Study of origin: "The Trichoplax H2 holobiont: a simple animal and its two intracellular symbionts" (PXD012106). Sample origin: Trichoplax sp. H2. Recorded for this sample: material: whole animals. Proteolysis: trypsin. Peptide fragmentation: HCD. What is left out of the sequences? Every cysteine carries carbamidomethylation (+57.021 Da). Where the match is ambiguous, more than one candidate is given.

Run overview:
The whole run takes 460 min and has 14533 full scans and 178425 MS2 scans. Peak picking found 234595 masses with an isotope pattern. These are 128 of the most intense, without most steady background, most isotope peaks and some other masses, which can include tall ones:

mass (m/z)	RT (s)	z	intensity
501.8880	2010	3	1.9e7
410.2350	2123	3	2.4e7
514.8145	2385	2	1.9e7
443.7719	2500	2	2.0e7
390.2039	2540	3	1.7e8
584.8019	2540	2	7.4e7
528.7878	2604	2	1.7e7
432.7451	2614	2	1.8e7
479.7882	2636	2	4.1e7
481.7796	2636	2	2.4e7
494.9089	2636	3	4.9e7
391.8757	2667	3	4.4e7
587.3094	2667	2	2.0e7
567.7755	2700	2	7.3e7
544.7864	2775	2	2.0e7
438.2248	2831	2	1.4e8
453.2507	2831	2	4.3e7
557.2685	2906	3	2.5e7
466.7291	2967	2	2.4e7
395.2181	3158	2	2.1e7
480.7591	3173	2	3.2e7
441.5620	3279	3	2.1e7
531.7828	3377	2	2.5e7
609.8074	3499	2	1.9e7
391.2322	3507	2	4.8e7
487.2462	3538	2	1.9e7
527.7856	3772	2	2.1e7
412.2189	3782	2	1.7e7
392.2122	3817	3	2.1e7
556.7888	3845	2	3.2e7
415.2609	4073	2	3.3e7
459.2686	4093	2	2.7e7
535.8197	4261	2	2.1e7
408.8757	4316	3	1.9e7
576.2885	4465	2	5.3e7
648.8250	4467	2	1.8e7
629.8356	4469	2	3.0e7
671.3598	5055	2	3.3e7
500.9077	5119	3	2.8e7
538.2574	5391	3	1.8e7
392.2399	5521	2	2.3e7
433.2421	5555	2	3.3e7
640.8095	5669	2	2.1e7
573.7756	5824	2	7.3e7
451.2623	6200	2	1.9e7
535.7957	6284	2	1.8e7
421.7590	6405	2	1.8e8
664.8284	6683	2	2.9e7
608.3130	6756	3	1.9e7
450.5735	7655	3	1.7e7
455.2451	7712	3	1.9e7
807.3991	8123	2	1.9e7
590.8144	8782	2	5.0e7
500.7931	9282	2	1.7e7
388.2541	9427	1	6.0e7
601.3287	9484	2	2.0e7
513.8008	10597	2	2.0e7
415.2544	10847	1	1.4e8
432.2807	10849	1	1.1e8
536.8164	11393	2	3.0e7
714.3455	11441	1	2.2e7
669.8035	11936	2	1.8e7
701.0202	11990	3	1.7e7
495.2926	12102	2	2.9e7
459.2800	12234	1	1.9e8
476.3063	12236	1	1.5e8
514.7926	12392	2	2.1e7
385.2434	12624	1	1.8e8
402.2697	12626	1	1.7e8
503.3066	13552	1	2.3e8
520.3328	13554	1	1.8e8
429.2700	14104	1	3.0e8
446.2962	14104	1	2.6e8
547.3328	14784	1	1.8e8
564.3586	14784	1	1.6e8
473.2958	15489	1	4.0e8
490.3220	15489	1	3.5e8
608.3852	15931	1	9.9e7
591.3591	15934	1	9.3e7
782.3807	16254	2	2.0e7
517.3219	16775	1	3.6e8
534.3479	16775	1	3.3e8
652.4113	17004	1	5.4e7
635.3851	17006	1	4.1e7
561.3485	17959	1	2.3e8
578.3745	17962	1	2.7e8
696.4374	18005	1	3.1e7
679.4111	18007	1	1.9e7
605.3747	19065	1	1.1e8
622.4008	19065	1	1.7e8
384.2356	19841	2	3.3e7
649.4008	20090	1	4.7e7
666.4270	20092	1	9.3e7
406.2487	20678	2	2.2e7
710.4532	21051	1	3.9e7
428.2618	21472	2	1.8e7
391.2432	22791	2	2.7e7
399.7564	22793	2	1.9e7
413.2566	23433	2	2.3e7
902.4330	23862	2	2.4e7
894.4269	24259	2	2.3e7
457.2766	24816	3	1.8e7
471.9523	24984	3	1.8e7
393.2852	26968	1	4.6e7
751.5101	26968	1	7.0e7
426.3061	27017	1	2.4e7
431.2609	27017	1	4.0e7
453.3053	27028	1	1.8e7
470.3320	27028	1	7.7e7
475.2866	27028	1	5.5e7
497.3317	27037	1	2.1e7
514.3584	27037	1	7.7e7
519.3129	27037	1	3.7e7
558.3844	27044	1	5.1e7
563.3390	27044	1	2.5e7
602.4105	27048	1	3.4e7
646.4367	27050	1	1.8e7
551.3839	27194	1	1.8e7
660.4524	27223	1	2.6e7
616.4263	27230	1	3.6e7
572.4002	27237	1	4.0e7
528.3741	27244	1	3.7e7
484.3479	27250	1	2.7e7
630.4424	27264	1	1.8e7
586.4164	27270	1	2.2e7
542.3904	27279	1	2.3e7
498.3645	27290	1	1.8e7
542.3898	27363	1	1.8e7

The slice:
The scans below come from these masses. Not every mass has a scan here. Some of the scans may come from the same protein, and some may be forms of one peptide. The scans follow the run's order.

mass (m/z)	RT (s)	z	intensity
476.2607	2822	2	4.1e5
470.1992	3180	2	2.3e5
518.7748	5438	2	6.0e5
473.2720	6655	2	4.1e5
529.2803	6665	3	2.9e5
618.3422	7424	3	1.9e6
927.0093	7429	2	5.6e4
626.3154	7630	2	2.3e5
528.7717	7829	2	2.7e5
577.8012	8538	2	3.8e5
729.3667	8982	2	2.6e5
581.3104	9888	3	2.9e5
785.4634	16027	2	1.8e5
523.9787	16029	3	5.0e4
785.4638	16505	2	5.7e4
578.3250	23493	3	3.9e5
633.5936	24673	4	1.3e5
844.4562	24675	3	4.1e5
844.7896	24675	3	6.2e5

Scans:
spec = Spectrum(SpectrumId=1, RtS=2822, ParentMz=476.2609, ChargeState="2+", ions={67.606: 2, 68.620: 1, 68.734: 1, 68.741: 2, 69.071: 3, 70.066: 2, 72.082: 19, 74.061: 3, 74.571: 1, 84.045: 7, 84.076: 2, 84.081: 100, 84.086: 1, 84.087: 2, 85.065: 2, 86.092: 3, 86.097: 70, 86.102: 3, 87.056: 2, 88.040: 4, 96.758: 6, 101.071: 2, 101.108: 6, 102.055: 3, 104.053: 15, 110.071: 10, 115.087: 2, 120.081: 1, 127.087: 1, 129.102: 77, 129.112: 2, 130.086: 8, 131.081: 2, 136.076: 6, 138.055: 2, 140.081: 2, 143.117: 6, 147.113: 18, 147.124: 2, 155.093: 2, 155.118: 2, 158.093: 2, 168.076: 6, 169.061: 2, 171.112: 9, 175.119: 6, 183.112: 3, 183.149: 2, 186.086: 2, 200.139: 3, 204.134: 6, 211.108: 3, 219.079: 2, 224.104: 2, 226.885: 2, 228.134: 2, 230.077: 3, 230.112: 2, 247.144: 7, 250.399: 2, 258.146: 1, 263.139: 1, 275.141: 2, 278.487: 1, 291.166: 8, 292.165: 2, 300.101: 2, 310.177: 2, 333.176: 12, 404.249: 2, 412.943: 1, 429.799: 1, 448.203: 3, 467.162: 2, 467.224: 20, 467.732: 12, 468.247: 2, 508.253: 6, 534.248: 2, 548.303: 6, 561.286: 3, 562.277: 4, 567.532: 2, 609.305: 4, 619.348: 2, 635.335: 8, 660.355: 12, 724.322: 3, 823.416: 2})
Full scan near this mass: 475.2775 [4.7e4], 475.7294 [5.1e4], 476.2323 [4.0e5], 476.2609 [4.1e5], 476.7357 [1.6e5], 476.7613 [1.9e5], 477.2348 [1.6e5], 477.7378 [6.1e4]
Ion assignments:
y(1) +K	147.113
y(3) +GE	333.176
y(4) +D	448.203
y(5) +I	561.286
y(6) +V	660.355
y(7) +Y	823.416
b(2) +KY	292.165
b(5) +VID	619.348
b(5)++	310.177
y(1)-H2O	129.102
y(1)-NH3	130.086
y(2)-H2O	258.146
b(2)-NH3	275.141
a(1)	101.108
V immonium	72.082
E-H2O immonium	84.045
K-NH3 immonium	84.081
L/I immonium	86.097
D immonium	88.040
E immonium	102.055
Y immonium	136.076
Proposed sequence: KYVIDGEK (99%)

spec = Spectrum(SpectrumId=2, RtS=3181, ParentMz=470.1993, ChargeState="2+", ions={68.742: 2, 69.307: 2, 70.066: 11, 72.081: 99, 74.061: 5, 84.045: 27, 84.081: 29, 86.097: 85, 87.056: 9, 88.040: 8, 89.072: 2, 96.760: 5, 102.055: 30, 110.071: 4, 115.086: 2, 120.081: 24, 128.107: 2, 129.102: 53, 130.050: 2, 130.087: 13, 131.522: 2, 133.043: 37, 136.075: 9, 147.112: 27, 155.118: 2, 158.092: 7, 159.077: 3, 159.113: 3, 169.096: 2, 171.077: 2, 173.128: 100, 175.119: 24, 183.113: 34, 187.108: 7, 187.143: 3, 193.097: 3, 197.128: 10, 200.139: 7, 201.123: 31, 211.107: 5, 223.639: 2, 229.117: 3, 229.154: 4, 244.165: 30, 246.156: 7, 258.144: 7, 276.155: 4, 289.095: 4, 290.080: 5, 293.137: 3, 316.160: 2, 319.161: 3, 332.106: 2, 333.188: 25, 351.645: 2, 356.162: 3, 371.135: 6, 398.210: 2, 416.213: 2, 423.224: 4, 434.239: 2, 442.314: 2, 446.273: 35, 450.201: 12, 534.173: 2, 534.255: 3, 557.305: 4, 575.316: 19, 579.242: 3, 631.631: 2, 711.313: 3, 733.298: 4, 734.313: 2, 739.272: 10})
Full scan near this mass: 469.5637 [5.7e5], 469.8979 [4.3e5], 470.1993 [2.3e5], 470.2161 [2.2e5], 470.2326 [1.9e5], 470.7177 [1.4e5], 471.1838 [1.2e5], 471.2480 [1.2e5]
Ion assignments:
y(1) +K	147.112
y(3) +GD	319.161
y(4) +M	450.201
y(5) +E	579.242
y(6) +C	739.272
b(2) +SL	201.123
y(1)-H2O	129.102
y(1)-NH3	130.087
b(2)-H2O	183.113
a(2)	173.128
E-H2O immonium	84.045
K-NH3 immonium	84.081
L/I immonium	86.097
D immonium	88.040
E immonium	102.055
C(cam) immonium	133.043
Proposed sequence: SLCEMGDK (99%)

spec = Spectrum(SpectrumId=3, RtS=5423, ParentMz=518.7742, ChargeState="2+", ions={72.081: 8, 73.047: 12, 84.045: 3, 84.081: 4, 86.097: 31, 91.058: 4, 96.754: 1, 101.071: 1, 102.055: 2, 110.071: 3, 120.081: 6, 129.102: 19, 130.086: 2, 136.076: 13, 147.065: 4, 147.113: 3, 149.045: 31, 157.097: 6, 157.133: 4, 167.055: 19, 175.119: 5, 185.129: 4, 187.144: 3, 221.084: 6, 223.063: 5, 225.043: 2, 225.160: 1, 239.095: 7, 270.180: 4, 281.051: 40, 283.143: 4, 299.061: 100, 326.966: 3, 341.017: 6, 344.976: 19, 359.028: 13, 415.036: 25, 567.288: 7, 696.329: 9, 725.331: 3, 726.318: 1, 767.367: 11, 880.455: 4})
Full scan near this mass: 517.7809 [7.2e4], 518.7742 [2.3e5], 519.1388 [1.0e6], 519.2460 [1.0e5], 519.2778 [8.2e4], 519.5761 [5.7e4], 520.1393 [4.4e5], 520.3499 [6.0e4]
Ion assignments:
y(1) +R	175.119
y(4) +TQY	567.288
y(5) +E	696.329
y(6) +A	767.367
y(7) +L	880.455
b(2) +GV	157.097
b(3) +L	270.180
a(2)	129.102
V immonium	72.081
E-H2O immonium	84.045
L/I immonium	86.097
Q immonium	101.071
E immonium	102.055
Y immonium	136.076
Proposed sequence: GVLAETQYR (99%)

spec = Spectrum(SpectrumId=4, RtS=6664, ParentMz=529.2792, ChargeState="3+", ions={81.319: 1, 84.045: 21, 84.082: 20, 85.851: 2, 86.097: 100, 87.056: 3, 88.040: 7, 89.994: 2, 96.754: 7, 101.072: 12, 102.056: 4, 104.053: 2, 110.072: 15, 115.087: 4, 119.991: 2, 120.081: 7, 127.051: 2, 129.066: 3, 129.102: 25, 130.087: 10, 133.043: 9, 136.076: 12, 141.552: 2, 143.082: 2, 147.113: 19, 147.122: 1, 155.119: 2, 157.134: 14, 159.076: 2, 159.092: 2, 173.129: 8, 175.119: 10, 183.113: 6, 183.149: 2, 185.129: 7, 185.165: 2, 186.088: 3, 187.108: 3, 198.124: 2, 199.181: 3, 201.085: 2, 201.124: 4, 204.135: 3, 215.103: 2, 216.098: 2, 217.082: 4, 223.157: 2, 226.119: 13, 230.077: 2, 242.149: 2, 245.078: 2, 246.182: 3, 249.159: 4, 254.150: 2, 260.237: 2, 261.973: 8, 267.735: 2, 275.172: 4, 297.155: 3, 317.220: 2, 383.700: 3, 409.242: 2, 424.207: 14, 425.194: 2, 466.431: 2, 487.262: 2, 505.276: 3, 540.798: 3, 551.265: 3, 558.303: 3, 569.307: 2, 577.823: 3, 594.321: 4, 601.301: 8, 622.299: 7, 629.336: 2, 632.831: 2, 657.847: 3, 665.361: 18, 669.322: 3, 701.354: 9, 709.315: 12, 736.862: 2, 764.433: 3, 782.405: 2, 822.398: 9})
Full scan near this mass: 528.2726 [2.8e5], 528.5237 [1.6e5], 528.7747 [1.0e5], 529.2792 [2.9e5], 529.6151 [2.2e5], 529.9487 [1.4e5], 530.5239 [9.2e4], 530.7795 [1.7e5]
Ion assignments:
y(1) +K	147.113
y(2) +V	246.182
y(3) +Y	409.242
y(5) +AN	594.321
y(6) +A	665.361
y(7) +V	764.433
b(6)	709.315
b(7) +I	822.398
y(1)-H2O	129.102
y(1)-NH3	130.087
y(4)-H2O	505.276
int(VAA)	242.149
Q-NH3 immonium	84.045
K-NH3 immonium	84.082
L/I immonium	86.097
N immonium	87.056
D immonium	88.040
Q immonium	101.072
Y immonium	136.076
Proposed sequence: KYQSSDIVAANYVK (99%)

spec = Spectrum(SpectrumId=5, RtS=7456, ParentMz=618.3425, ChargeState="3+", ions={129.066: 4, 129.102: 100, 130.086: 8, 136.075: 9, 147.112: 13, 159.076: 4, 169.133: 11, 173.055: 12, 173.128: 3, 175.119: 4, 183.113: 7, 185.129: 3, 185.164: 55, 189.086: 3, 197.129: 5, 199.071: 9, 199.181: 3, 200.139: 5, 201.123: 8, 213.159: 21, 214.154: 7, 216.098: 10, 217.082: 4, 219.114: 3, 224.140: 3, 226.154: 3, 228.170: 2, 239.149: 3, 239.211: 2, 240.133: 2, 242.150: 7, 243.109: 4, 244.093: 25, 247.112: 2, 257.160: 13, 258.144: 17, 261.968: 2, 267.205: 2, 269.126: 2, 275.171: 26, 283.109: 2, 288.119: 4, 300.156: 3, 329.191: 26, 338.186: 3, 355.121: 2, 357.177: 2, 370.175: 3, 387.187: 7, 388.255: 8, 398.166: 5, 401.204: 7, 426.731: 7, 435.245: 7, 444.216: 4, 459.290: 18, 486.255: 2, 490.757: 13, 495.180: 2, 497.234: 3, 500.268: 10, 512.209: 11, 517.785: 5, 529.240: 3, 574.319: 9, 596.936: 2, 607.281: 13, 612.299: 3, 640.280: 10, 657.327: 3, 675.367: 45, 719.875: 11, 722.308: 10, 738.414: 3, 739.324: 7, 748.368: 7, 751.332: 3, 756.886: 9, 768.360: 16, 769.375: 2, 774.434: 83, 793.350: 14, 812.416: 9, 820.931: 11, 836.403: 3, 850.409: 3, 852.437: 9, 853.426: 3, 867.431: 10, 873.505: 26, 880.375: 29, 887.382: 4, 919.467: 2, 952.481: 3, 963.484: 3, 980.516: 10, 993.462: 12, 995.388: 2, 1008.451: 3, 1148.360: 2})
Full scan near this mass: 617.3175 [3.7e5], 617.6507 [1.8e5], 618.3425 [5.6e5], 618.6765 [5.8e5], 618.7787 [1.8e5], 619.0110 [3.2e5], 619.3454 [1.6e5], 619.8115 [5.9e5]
Ion assignments:
y(1) +K	147.112
y(2) +Q	275.171
y(3) +I	388.255
y(4) +A	459.290
y(5) +D	574.319
y(6) +T	675.367
y(6)++	338.186
y(7) +V	774.434
y(8) +V	873.505
y(14)++	756.886
y(15)++ +K	820.931
b(2) +LV	213.159
b(7)	738.414
b(8)++ +N	426.731
b(9) +Q	980.516
b(9)++	490.757
y(1)-H2O	129.102
y(1)-NH3	130.086
y(2)-H2O	257.160
y(2)-NH3	258.144
y(14)-NH3++	748.368
y(15)-NH3++	812.416
b(9)-NH3	963.484
a(2)	185.164
int(VT-CO)	173.128
int(VT-H2O)	183.113
int(AI)	185.129
int(TD-CO)	189.086
int(TD-H2O)	199.071
int(VT)	201.123
int(IQ-CO)	214.154
int(NE-CO)	216.098
int(TD)	217.082
int(KP)	226.154
int(VK)	228.170
int(IQ)	242.150
int(NQ)	243.109
int(NE)	244.093
int(PGN)	269.126
int(TDA)	288.119
int(DAI)	300.156
int(VTDA)	387.187
int(PGNE)	398.166
int(TDAI)	401.204
int(PGNEN)	512.209
Proposed sequence: LVKPGNENQVVTDAIQK (99%)

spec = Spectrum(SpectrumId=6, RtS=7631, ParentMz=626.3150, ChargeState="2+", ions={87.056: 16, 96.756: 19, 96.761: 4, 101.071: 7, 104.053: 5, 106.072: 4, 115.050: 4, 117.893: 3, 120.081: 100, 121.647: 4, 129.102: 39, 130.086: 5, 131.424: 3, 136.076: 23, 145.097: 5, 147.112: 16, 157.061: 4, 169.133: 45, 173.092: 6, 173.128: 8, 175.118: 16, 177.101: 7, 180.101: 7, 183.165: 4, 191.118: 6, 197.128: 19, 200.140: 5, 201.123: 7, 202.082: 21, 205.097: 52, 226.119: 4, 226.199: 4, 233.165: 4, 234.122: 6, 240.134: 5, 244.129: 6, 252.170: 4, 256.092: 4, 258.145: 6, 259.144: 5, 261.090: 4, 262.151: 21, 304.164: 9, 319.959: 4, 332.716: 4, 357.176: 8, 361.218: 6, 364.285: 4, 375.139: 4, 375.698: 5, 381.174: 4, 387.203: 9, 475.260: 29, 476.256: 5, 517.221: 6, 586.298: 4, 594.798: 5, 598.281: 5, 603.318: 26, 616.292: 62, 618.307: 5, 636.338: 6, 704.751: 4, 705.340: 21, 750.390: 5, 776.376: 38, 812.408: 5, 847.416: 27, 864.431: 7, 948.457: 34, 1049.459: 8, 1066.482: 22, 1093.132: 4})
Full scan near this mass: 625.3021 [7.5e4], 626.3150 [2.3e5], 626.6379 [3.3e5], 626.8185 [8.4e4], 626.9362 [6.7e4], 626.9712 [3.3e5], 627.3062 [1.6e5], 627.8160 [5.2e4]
Ion assignments:
y(1) +K	147.112
y(5)	618.307
y(6) +S	705.340
y(7) +A	776.376
y(8) +A	847.416
y(9) +T	948.457
b(2) +FG	205.097
b(3) +V	304.164
y(1)-H2O	129.102
y(1)-NH3	130.086
y(2)-H2O	258.145
b(4)-H2O	387.203
a(2)	177.101
int(TAA-H2O)	226.119
int(TAA)	244.129
N immonium	87.056
F immonium	120.081
Proposed sequence: FGVTAASNDLEK (99%)

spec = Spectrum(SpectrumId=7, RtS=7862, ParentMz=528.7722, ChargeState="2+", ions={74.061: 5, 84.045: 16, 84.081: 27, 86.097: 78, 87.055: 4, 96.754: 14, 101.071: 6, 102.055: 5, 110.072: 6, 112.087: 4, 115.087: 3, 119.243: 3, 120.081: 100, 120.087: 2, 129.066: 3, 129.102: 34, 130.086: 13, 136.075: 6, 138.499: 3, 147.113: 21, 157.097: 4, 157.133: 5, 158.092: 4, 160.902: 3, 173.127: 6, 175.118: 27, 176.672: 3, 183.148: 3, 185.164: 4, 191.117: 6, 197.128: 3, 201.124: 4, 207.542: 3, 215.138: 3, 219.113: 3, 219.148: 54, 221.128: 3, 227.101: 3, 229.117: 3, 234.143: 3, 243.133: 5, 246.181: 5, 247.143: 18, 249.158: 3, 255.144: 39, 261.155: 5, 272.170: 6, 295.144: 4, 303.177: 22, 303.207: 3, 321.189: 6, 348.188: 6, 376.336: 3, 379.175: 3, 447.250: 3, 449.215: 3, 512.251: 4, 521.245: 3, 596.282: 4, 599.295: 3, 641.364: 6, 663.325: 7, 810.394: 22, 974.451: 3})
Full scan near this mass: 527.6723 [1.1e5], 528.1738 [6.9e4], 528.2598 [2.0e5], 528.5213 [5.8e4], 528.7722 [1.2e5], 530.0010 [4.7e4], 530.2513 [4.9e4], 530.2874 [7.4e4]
Ion assignments:
y(1) +K	147.113
y(2) +N	261.155
y(3) +S	348.188
y(4) +V	447.250
y(6) +SE	663.325
y(7) +F	810.394
b(2) +VF	247.143
y(1)-H2O	129.102
y(1)-NH3	130.086
a(2)	219.148
E-H2O immonium	84.045
K-NH3 immonium	84.081
N immonium	87.055
E immonium	102.055
F immonium	120.081
Proposed sequence: VFFSEVSNK (99%)

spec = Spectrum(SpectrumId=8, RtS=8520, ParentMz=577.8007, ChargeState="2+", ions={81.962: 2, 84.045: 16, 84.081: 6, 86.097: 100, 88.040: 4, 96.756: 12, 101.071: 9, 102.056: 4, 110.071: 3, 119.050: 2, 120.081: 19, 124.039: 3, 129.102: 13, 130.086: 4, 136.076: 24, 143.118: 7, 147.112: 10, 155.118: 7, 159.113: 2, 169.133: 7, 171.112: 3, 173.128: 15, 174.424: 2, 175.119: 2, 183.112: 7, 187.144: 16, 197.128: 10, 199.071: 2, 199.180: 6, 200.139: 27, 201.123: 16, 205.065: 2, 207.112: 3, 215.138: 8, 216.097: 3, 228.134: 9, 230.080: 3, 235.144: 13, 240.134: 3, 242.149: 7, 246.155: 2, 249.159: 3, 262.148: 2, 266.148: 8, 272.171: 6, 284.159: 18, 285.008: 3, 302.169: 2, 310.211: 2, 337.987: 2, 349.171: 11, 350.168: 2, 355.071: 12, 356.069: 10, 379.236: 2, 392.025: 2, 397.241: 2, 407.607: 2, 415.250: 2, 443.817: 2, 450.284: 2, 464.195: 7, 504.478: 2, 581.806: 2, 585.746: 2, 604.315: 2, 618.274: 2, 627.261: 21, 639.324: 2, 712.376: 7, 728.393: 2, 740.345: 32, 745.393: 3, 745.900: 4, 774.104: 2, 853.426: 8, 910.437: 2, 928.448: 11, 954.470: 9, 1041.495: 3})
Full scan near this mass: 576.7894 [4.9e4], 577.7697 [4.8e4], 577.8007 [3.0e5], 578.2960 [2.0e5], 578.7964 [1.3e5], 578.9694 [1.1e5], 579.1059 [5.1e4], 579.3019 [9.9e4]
Ion assignments:
y(1) +K	147.112
y(3) +SD	349.171
y(4) +D	464.195
y(5) +Y	627.261
y(6) +L	740.345
y(7) +I	853.426
y(8) +T	954.470
y(9) +S	1041.495
b(2) +LS	201.123
b(3) +T	302.169
b(4) +I	415.250
y(1)-H2O	129.102
y(1)-NH3	130.086
b(2)-H2O	183.112
b(3)-H2O	284.159
b(4)-H2O	397.241
a(2)	173.128
int(TI-CO)	187.144
int(TI-H2O)	197.128
int(TI)	215.138
K-NH3 immonium	84.081
L/I immonium	86.097
D immonium	88.040
Y immonium	136.076
Proposed sequence: LSTILYDSDK (99%)

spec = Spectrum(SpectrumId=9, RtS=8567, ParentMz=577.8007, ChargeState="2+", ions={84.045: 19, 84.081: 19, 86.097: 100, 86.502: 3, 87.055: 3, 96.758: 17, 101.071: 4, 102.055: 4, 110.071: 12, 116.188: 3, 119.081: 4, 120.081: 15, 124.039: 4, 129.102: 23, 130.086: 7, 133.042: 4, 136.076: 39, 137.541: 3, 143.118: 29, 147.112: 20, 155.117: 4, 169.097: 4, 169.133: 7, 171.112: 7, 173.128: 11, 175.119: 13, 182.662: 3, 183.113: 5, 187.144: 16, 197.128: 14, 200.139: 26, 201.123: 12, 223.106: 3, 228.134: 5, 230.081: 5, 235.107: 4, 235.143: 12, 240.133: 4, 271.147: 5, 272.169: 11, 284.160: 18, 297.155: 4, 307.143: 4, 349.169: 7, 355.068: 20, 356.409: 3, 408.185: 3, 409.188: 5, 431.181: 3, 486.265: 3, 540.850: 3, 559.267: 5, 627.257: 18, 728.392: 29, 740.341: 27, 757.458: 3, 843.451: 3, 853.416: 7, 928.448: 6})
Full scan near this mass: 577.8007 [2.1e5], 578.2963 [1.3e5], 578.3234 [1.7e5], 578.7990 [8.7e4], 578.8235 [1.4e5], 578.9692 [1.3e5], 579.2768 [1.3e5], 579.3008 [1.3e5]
Same precursor as scan 8. The peaks in common include scan 8's b(2), y(1), y(3), y(5), y(6) and y(7).
Ion assignments:
y(1) +K	147.112
y(3) +SD	349.169
y(5) +YD	627.257
y(6) +L	740.341
y(7) +I	853.416
b(2) +LS	201.123
y(1)-H2O	129.102
y(1)-NH3	130.086
b(2)-H2O	183.113
b(3)-H2O	284.160
a(2)	173.128
K-NH3 immonium	84.081
L/I immonium	86.097
Y immonium	136.076
Proposed sequence: LSTILYDSDK (99%)

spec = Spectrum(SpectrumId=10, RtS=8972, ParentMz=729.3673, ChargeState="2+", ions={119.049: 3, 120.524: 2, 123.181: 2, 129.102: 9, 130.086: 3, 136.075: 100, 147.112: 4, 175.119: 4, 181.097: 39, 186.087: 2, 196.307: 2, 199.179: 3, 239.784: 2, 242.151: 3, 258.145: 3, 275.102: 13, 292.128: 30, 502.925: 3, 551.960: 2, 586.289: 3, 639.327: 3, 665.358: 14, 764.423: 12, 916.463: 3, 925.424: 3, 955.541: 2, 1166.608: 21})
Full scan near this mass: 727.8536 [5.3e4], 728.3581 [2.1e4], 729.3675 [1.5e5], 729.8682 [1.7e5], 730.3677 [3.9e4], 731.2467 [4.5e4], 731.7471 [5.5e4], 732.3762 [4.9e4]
Relative to scan 4, the neutral mass is about 128.10 Da lighter. Shared peaks include that scan's y(1), y(6) and y(7).
Ion assignments:
y(1) +K	147.112
y(6)	665.358
y(7) +V	764.423
y(11)	1166.608
b(2) +YQ	292.128
y(1)-H2O	129.102
y(1)-NH3	130.086
y(12)-NH3++	639.327
b(2)-NH3	275.102
int(AN)	186.087
int(VAA)	242.151
Y immonium	136.075
Proposed sequence: YQSSDIVAANYVK (90%)

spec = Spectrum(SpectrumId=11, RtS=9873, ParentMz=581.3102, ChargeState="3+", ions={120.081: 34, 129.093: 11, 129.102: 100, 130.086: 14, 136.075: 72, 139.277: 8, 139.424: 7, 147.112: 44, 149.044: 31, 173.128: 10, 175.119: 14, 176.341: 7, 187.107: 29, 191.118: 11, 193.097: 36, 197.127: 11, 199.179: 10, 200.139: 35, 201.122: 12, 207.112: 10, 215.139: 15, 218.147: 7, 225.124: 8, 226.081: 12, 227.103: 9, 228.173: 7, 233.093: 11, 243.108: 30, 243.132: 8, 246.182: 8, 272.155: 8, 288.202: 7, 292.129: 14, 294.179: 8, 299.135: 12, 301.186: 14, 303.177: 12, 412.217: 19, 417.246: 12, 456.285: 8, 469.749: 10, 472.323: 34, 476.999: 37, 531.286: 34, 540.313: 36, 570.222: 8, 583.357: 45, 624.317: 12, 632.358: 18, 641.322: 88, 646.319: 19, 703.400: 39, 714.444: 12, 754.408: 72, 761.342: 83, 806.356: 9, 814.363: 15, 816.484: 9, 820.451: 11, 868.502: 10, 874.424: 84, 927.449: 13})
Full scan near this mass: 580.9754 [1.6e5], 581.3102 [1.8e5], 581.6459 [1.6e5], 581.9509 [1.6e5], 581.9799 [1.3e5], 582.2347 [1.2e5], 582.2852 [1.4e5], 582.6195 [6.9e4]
Ion assignments:
y(1) +K	147.112
y(2) +V	246.182
y(4) +GN	417.246
y(5) +N	531.286
y(6) +D	646.319
y(7) +D	761.342
y(8) +L	874.424
b(6)	641.322
b(7) +I	754.408
y(1)-H2O	129.102
y(1)-NH3	130.086
a(2)	187.107
int(PSN)	299.135
int(PSNI)	412.217
Proposed sequence: DVKPSNILLDDNGNVK at M+1 (99%)

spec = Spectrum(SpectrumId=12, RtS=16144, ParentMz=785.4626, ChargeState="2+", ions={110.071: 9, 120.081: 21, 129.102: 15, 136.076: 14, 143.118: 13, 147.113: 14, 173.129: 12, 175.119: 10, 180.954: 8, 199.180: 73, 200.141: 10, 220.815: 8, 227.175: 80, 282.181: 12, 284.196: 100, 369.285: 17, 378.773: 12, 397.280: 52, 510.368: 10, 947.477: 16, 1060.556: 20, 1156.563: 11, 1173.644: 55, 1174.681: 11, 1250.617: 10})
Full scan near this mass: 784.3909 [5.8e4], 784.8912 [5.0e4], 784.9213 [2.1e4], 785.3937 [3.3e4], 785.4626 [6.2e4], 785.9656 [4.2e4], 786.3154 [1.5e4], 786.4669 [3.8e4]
Ion assignments:
y(1) +K	147.113
y(10)	947.477
y(11) +I	1060.556
y(12) +L	1173.644
b(2) +IL	227.175
b(3) +G	284.196
b(4) +I	397.280
b(5) +L	510.368
y(1)-H2O	129.102
y(2)-H2O	200.141
a(2)	199.180
a(4)	369.285
Proposed sequence: ILGILIDNATVGATAK (90%)

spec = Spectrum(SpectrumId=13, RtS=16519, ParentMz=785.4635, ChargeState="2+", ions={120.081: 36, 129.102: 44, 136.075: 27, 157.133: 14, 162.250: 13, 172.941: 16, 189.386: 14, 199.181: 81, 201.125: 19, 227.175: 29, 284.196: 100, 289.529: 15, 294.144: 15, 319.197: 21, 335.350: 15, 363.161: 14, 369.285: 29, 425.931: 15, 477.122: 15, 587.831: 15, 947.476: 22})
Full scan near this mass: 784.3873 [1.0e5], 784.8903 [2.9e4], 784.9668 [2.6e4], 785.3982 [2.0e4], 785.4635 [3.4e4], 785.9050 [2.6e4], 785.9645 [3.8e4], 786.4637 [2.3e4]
Same precursor as scan 12, but 6 min later. Shared peaks include that scan's b(2), b(3) and y(10).
Ion assignments:
y(3) +TAK	319.197
y(10)	947.476
b(2) +IL	227.175
b(3) +G	284.196
y(1)-H2O	129.102
y(2)-NH3	201.125
a(2)	199.181
Proposed sequence: ILGILIDNATVGATAK (90%)

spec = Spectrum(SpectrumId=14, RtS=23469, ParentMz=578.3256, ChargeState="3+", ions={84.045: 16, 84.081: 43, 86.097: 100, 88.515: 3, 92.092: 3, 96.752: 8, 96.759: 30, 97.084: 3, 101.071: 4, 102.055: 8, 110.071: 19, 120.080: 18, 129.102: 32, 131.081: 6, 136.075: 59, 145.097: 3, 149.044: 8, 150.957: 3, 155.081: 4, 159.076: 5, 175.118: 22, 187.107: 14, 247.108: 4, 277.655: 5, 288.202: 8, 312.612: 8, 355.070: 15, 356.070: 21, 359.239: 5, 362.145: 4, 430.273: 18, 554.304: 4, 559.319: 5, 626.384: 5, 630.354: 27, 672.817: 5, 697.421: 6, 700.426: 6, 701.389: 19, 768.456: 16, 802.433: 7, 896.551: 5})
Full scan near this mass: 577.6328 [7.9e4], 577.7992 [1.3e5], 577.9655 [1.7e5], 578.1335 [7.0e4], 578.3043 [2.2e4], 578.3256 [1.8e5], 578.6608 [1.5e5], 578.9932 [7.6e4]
Ion assignments:
y(1) +R	175.118
y(2) +L	288.202
y(3) +A	359.239
y(4) +A	430.273
y(5) +E	559.319
y(6) +A	630.354
y(7) +A	701.389
y(8) +T	802.433
b(6)	626.384
b(7) +A	697.421
b(8) +A	768.456
E-H2O immonium	84.045
K-NH3 immonium	84.081
L/I immonium	86.097
E immonium	102.055
Y immonium	136.075
Proposed sequence: KADVIVAAYTAAEAALR (99%)

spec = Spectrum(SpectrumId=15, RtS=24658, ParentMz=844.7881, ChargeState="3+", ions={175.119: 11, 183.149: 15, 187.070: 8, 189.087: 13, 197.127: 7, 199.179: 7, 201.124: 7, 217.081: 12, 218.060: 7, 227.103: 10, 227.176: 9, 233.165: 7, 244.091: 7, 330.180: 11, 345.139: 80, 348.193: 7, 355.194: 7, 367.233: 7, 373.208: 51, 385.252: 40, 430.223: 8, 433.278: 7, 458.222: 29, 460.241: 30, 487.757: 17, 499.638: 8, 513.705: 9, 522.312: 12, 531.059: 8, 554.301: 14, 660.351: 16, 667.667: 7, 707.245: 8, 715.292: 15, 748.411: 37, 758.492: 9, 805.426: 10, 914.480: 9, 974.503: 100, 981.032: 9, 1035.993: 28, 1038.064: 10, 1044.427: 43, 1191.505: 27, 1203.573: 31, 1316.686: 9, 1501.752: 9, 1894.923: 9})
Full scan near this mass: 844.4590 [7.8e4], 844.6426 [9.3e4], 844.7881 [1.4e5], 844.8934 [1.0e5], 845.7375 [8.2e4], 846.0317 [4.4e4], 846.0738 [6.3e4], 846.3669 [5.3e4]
Ion assignments:
y(1) +R	175.119
y(3) +PL	385.252
y(4) +H	522.312
y(6) +PE	748.411
y(8) +PE	974.503
y(8)++	487.757
y(10) +ND	1203.573
y(17)++	981.032
b(2) +TD	217.081
b(3) +Q	345.139
b(4) +I	458.222
y(7)-H2O++	430.223
a(2)	189.087
int(II-CO)	199.179
int(SL)	201.124
int(PE)	227.103
int(II)	227.176
int(DQ)	244.091
int(IFS-H2O)	330.180
int(IFS)	348.193
Proposed sequence: TDQIIFSLIALINDPEPEHPLR at M+1 (90%)

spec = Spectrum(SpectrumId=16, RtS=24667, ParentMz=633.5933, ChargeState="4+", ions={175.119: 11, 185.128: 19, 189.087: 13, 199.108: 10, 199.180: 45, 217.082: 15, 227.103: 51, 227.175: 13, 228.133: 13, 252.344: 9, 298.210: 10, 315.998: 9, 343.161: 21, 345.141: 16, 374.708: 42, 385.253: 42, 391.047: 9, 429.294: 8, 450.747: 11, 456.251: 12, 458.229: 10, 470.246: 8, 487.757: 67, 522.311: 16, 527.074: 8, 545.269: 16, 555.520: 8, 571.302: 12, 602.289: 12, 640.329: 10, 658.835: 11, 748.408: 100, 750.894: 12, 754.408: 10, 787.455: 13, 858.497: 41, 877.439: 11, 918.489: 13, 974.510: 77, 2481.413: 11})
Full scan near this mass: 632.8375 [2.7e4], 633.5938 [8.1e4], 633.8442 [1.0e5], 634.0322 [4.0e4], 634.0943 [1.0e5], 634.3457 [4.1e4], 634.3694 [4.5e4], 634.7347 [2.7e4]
Ion assignments:
y(1) +R	175.119
y(3) +PL	385.253
y(4) +H	522.311
y(6) +PE	748.408
y(6)++	374.708
y(7) +E	877.439
y(8) +P	974.510
y(8)++	487.757
y(9)++ +D	545.269
y(10)++ +N	602.289
y(11)++ +I	658.835
y(13)++ +AL	750.894
b(2) +TD	217.082
b(3) +Q	345.141
b(4) +I	458.229
b(5) +I	571.302
b(8) +FSL	918.489
a(2)	189.087
int(IA)	185.128
int(PE-CO)	199.108
int(II-CO)	199.180
int(PE)	227.103
int(II)	227.175
int(IN)	228.133
int(LIA)	298.210
int(IND)	343.161
Proposed sequence: TDQIIFSLIALINDPEPEHPLR (99%)

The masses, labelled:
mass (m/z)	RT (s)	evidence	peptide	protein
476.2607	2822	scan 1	KYVIDGEK	Peptidase M24 domain-containing protein (B3S8A7)
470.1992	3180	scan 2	SLCEMGDK	Peptidase M24 domain-containing protein (B3S8A7)
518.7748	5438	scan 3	GVLAETQYR	mitogen-activated protein kinase kinase (B3RN11)
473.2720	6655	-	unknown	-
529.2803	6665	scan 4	KYQSSDIVAANYVK	mitogen-activated protein kinase kinase (B3RN11)
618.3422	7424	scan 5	LVKPGNENQVVTDAIQK	Peptidase M24 domain-containing protein (B3S8A7)
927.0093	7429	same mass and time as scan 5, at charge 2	LVKPGNENQVVTDAIQK	Peptidase M24 domain-containing protein (B3S8A7)
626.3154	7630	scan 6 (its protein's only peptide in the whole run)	FGVTAASNDLEK	COMM domain-containing protein (B3RUE7) (rests on one peptide)
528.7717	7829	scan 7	VFFSEVSNK	Peptidase M24 domain-containing protein (B3S8A7)
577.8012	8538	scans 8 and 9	LSTILYDSDK	mitogen-activated protein kinase kinase (B3RN11)
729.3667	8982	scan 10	YQSSDIVAANYVK	mitogen-activated protein kinase kinase (B3RN11)
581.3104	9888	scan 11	DVKPSNILLDDNGNVK at M+1	mitogen-activated protein kinase kinase (B3RN11)
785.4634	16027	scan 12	ILGILIDNATVGATAK	Peptidase M24 domain-containing protein (B3S8A7)
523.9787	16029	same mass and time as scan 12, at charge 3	ILGILIDNATVGATAK	Peptidase M24 domain-containing protein (B3S8A7)
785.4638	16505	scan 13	ILGILIDNATVGATAK	Peptidase M24 domain-containing protein (B3S8A7)
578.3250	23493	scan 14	KADVIVAAYTAAEAALR	Peptidase M24 domain-containing protein (B3S8A7)
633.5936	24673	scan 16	TDQIIFSLIALINDPEPEHPLR	E2 ubiquitin-conjugating enzyme (B3RJL4)
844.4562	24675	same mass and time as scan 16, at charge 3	TDQIIFSLIALINDPEPEHPLR	E2 ubiquitin-conjugating enzyme (B3RJL4)
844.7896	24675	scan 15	TDQIIFSLIALINDPEPEHPLR at M+1	E2 ubiquitin-conjugating enzyme (B3RJL4)

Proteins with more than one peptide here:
- Scans 1, 2, 5, 7, 12, 13 and 14: 6 peptides of Peptidase M24 domain-containing protein (TRIADDRAFT_64279, B3S8A7, Trichoplax adhaerens). These scans cover residues 35-58, 143-176, 196-203 and 267-275 of its 385 residues.
- Scans 3, 4, 8, 9, 10 and 11: 5 peptides of mitogen-activated protein kinase kinase (TRIADDRAFT_21381, B3RN11, Trichoplax adhaerens). These scans cover residues 135-150 and 275-307 of its 307 residues.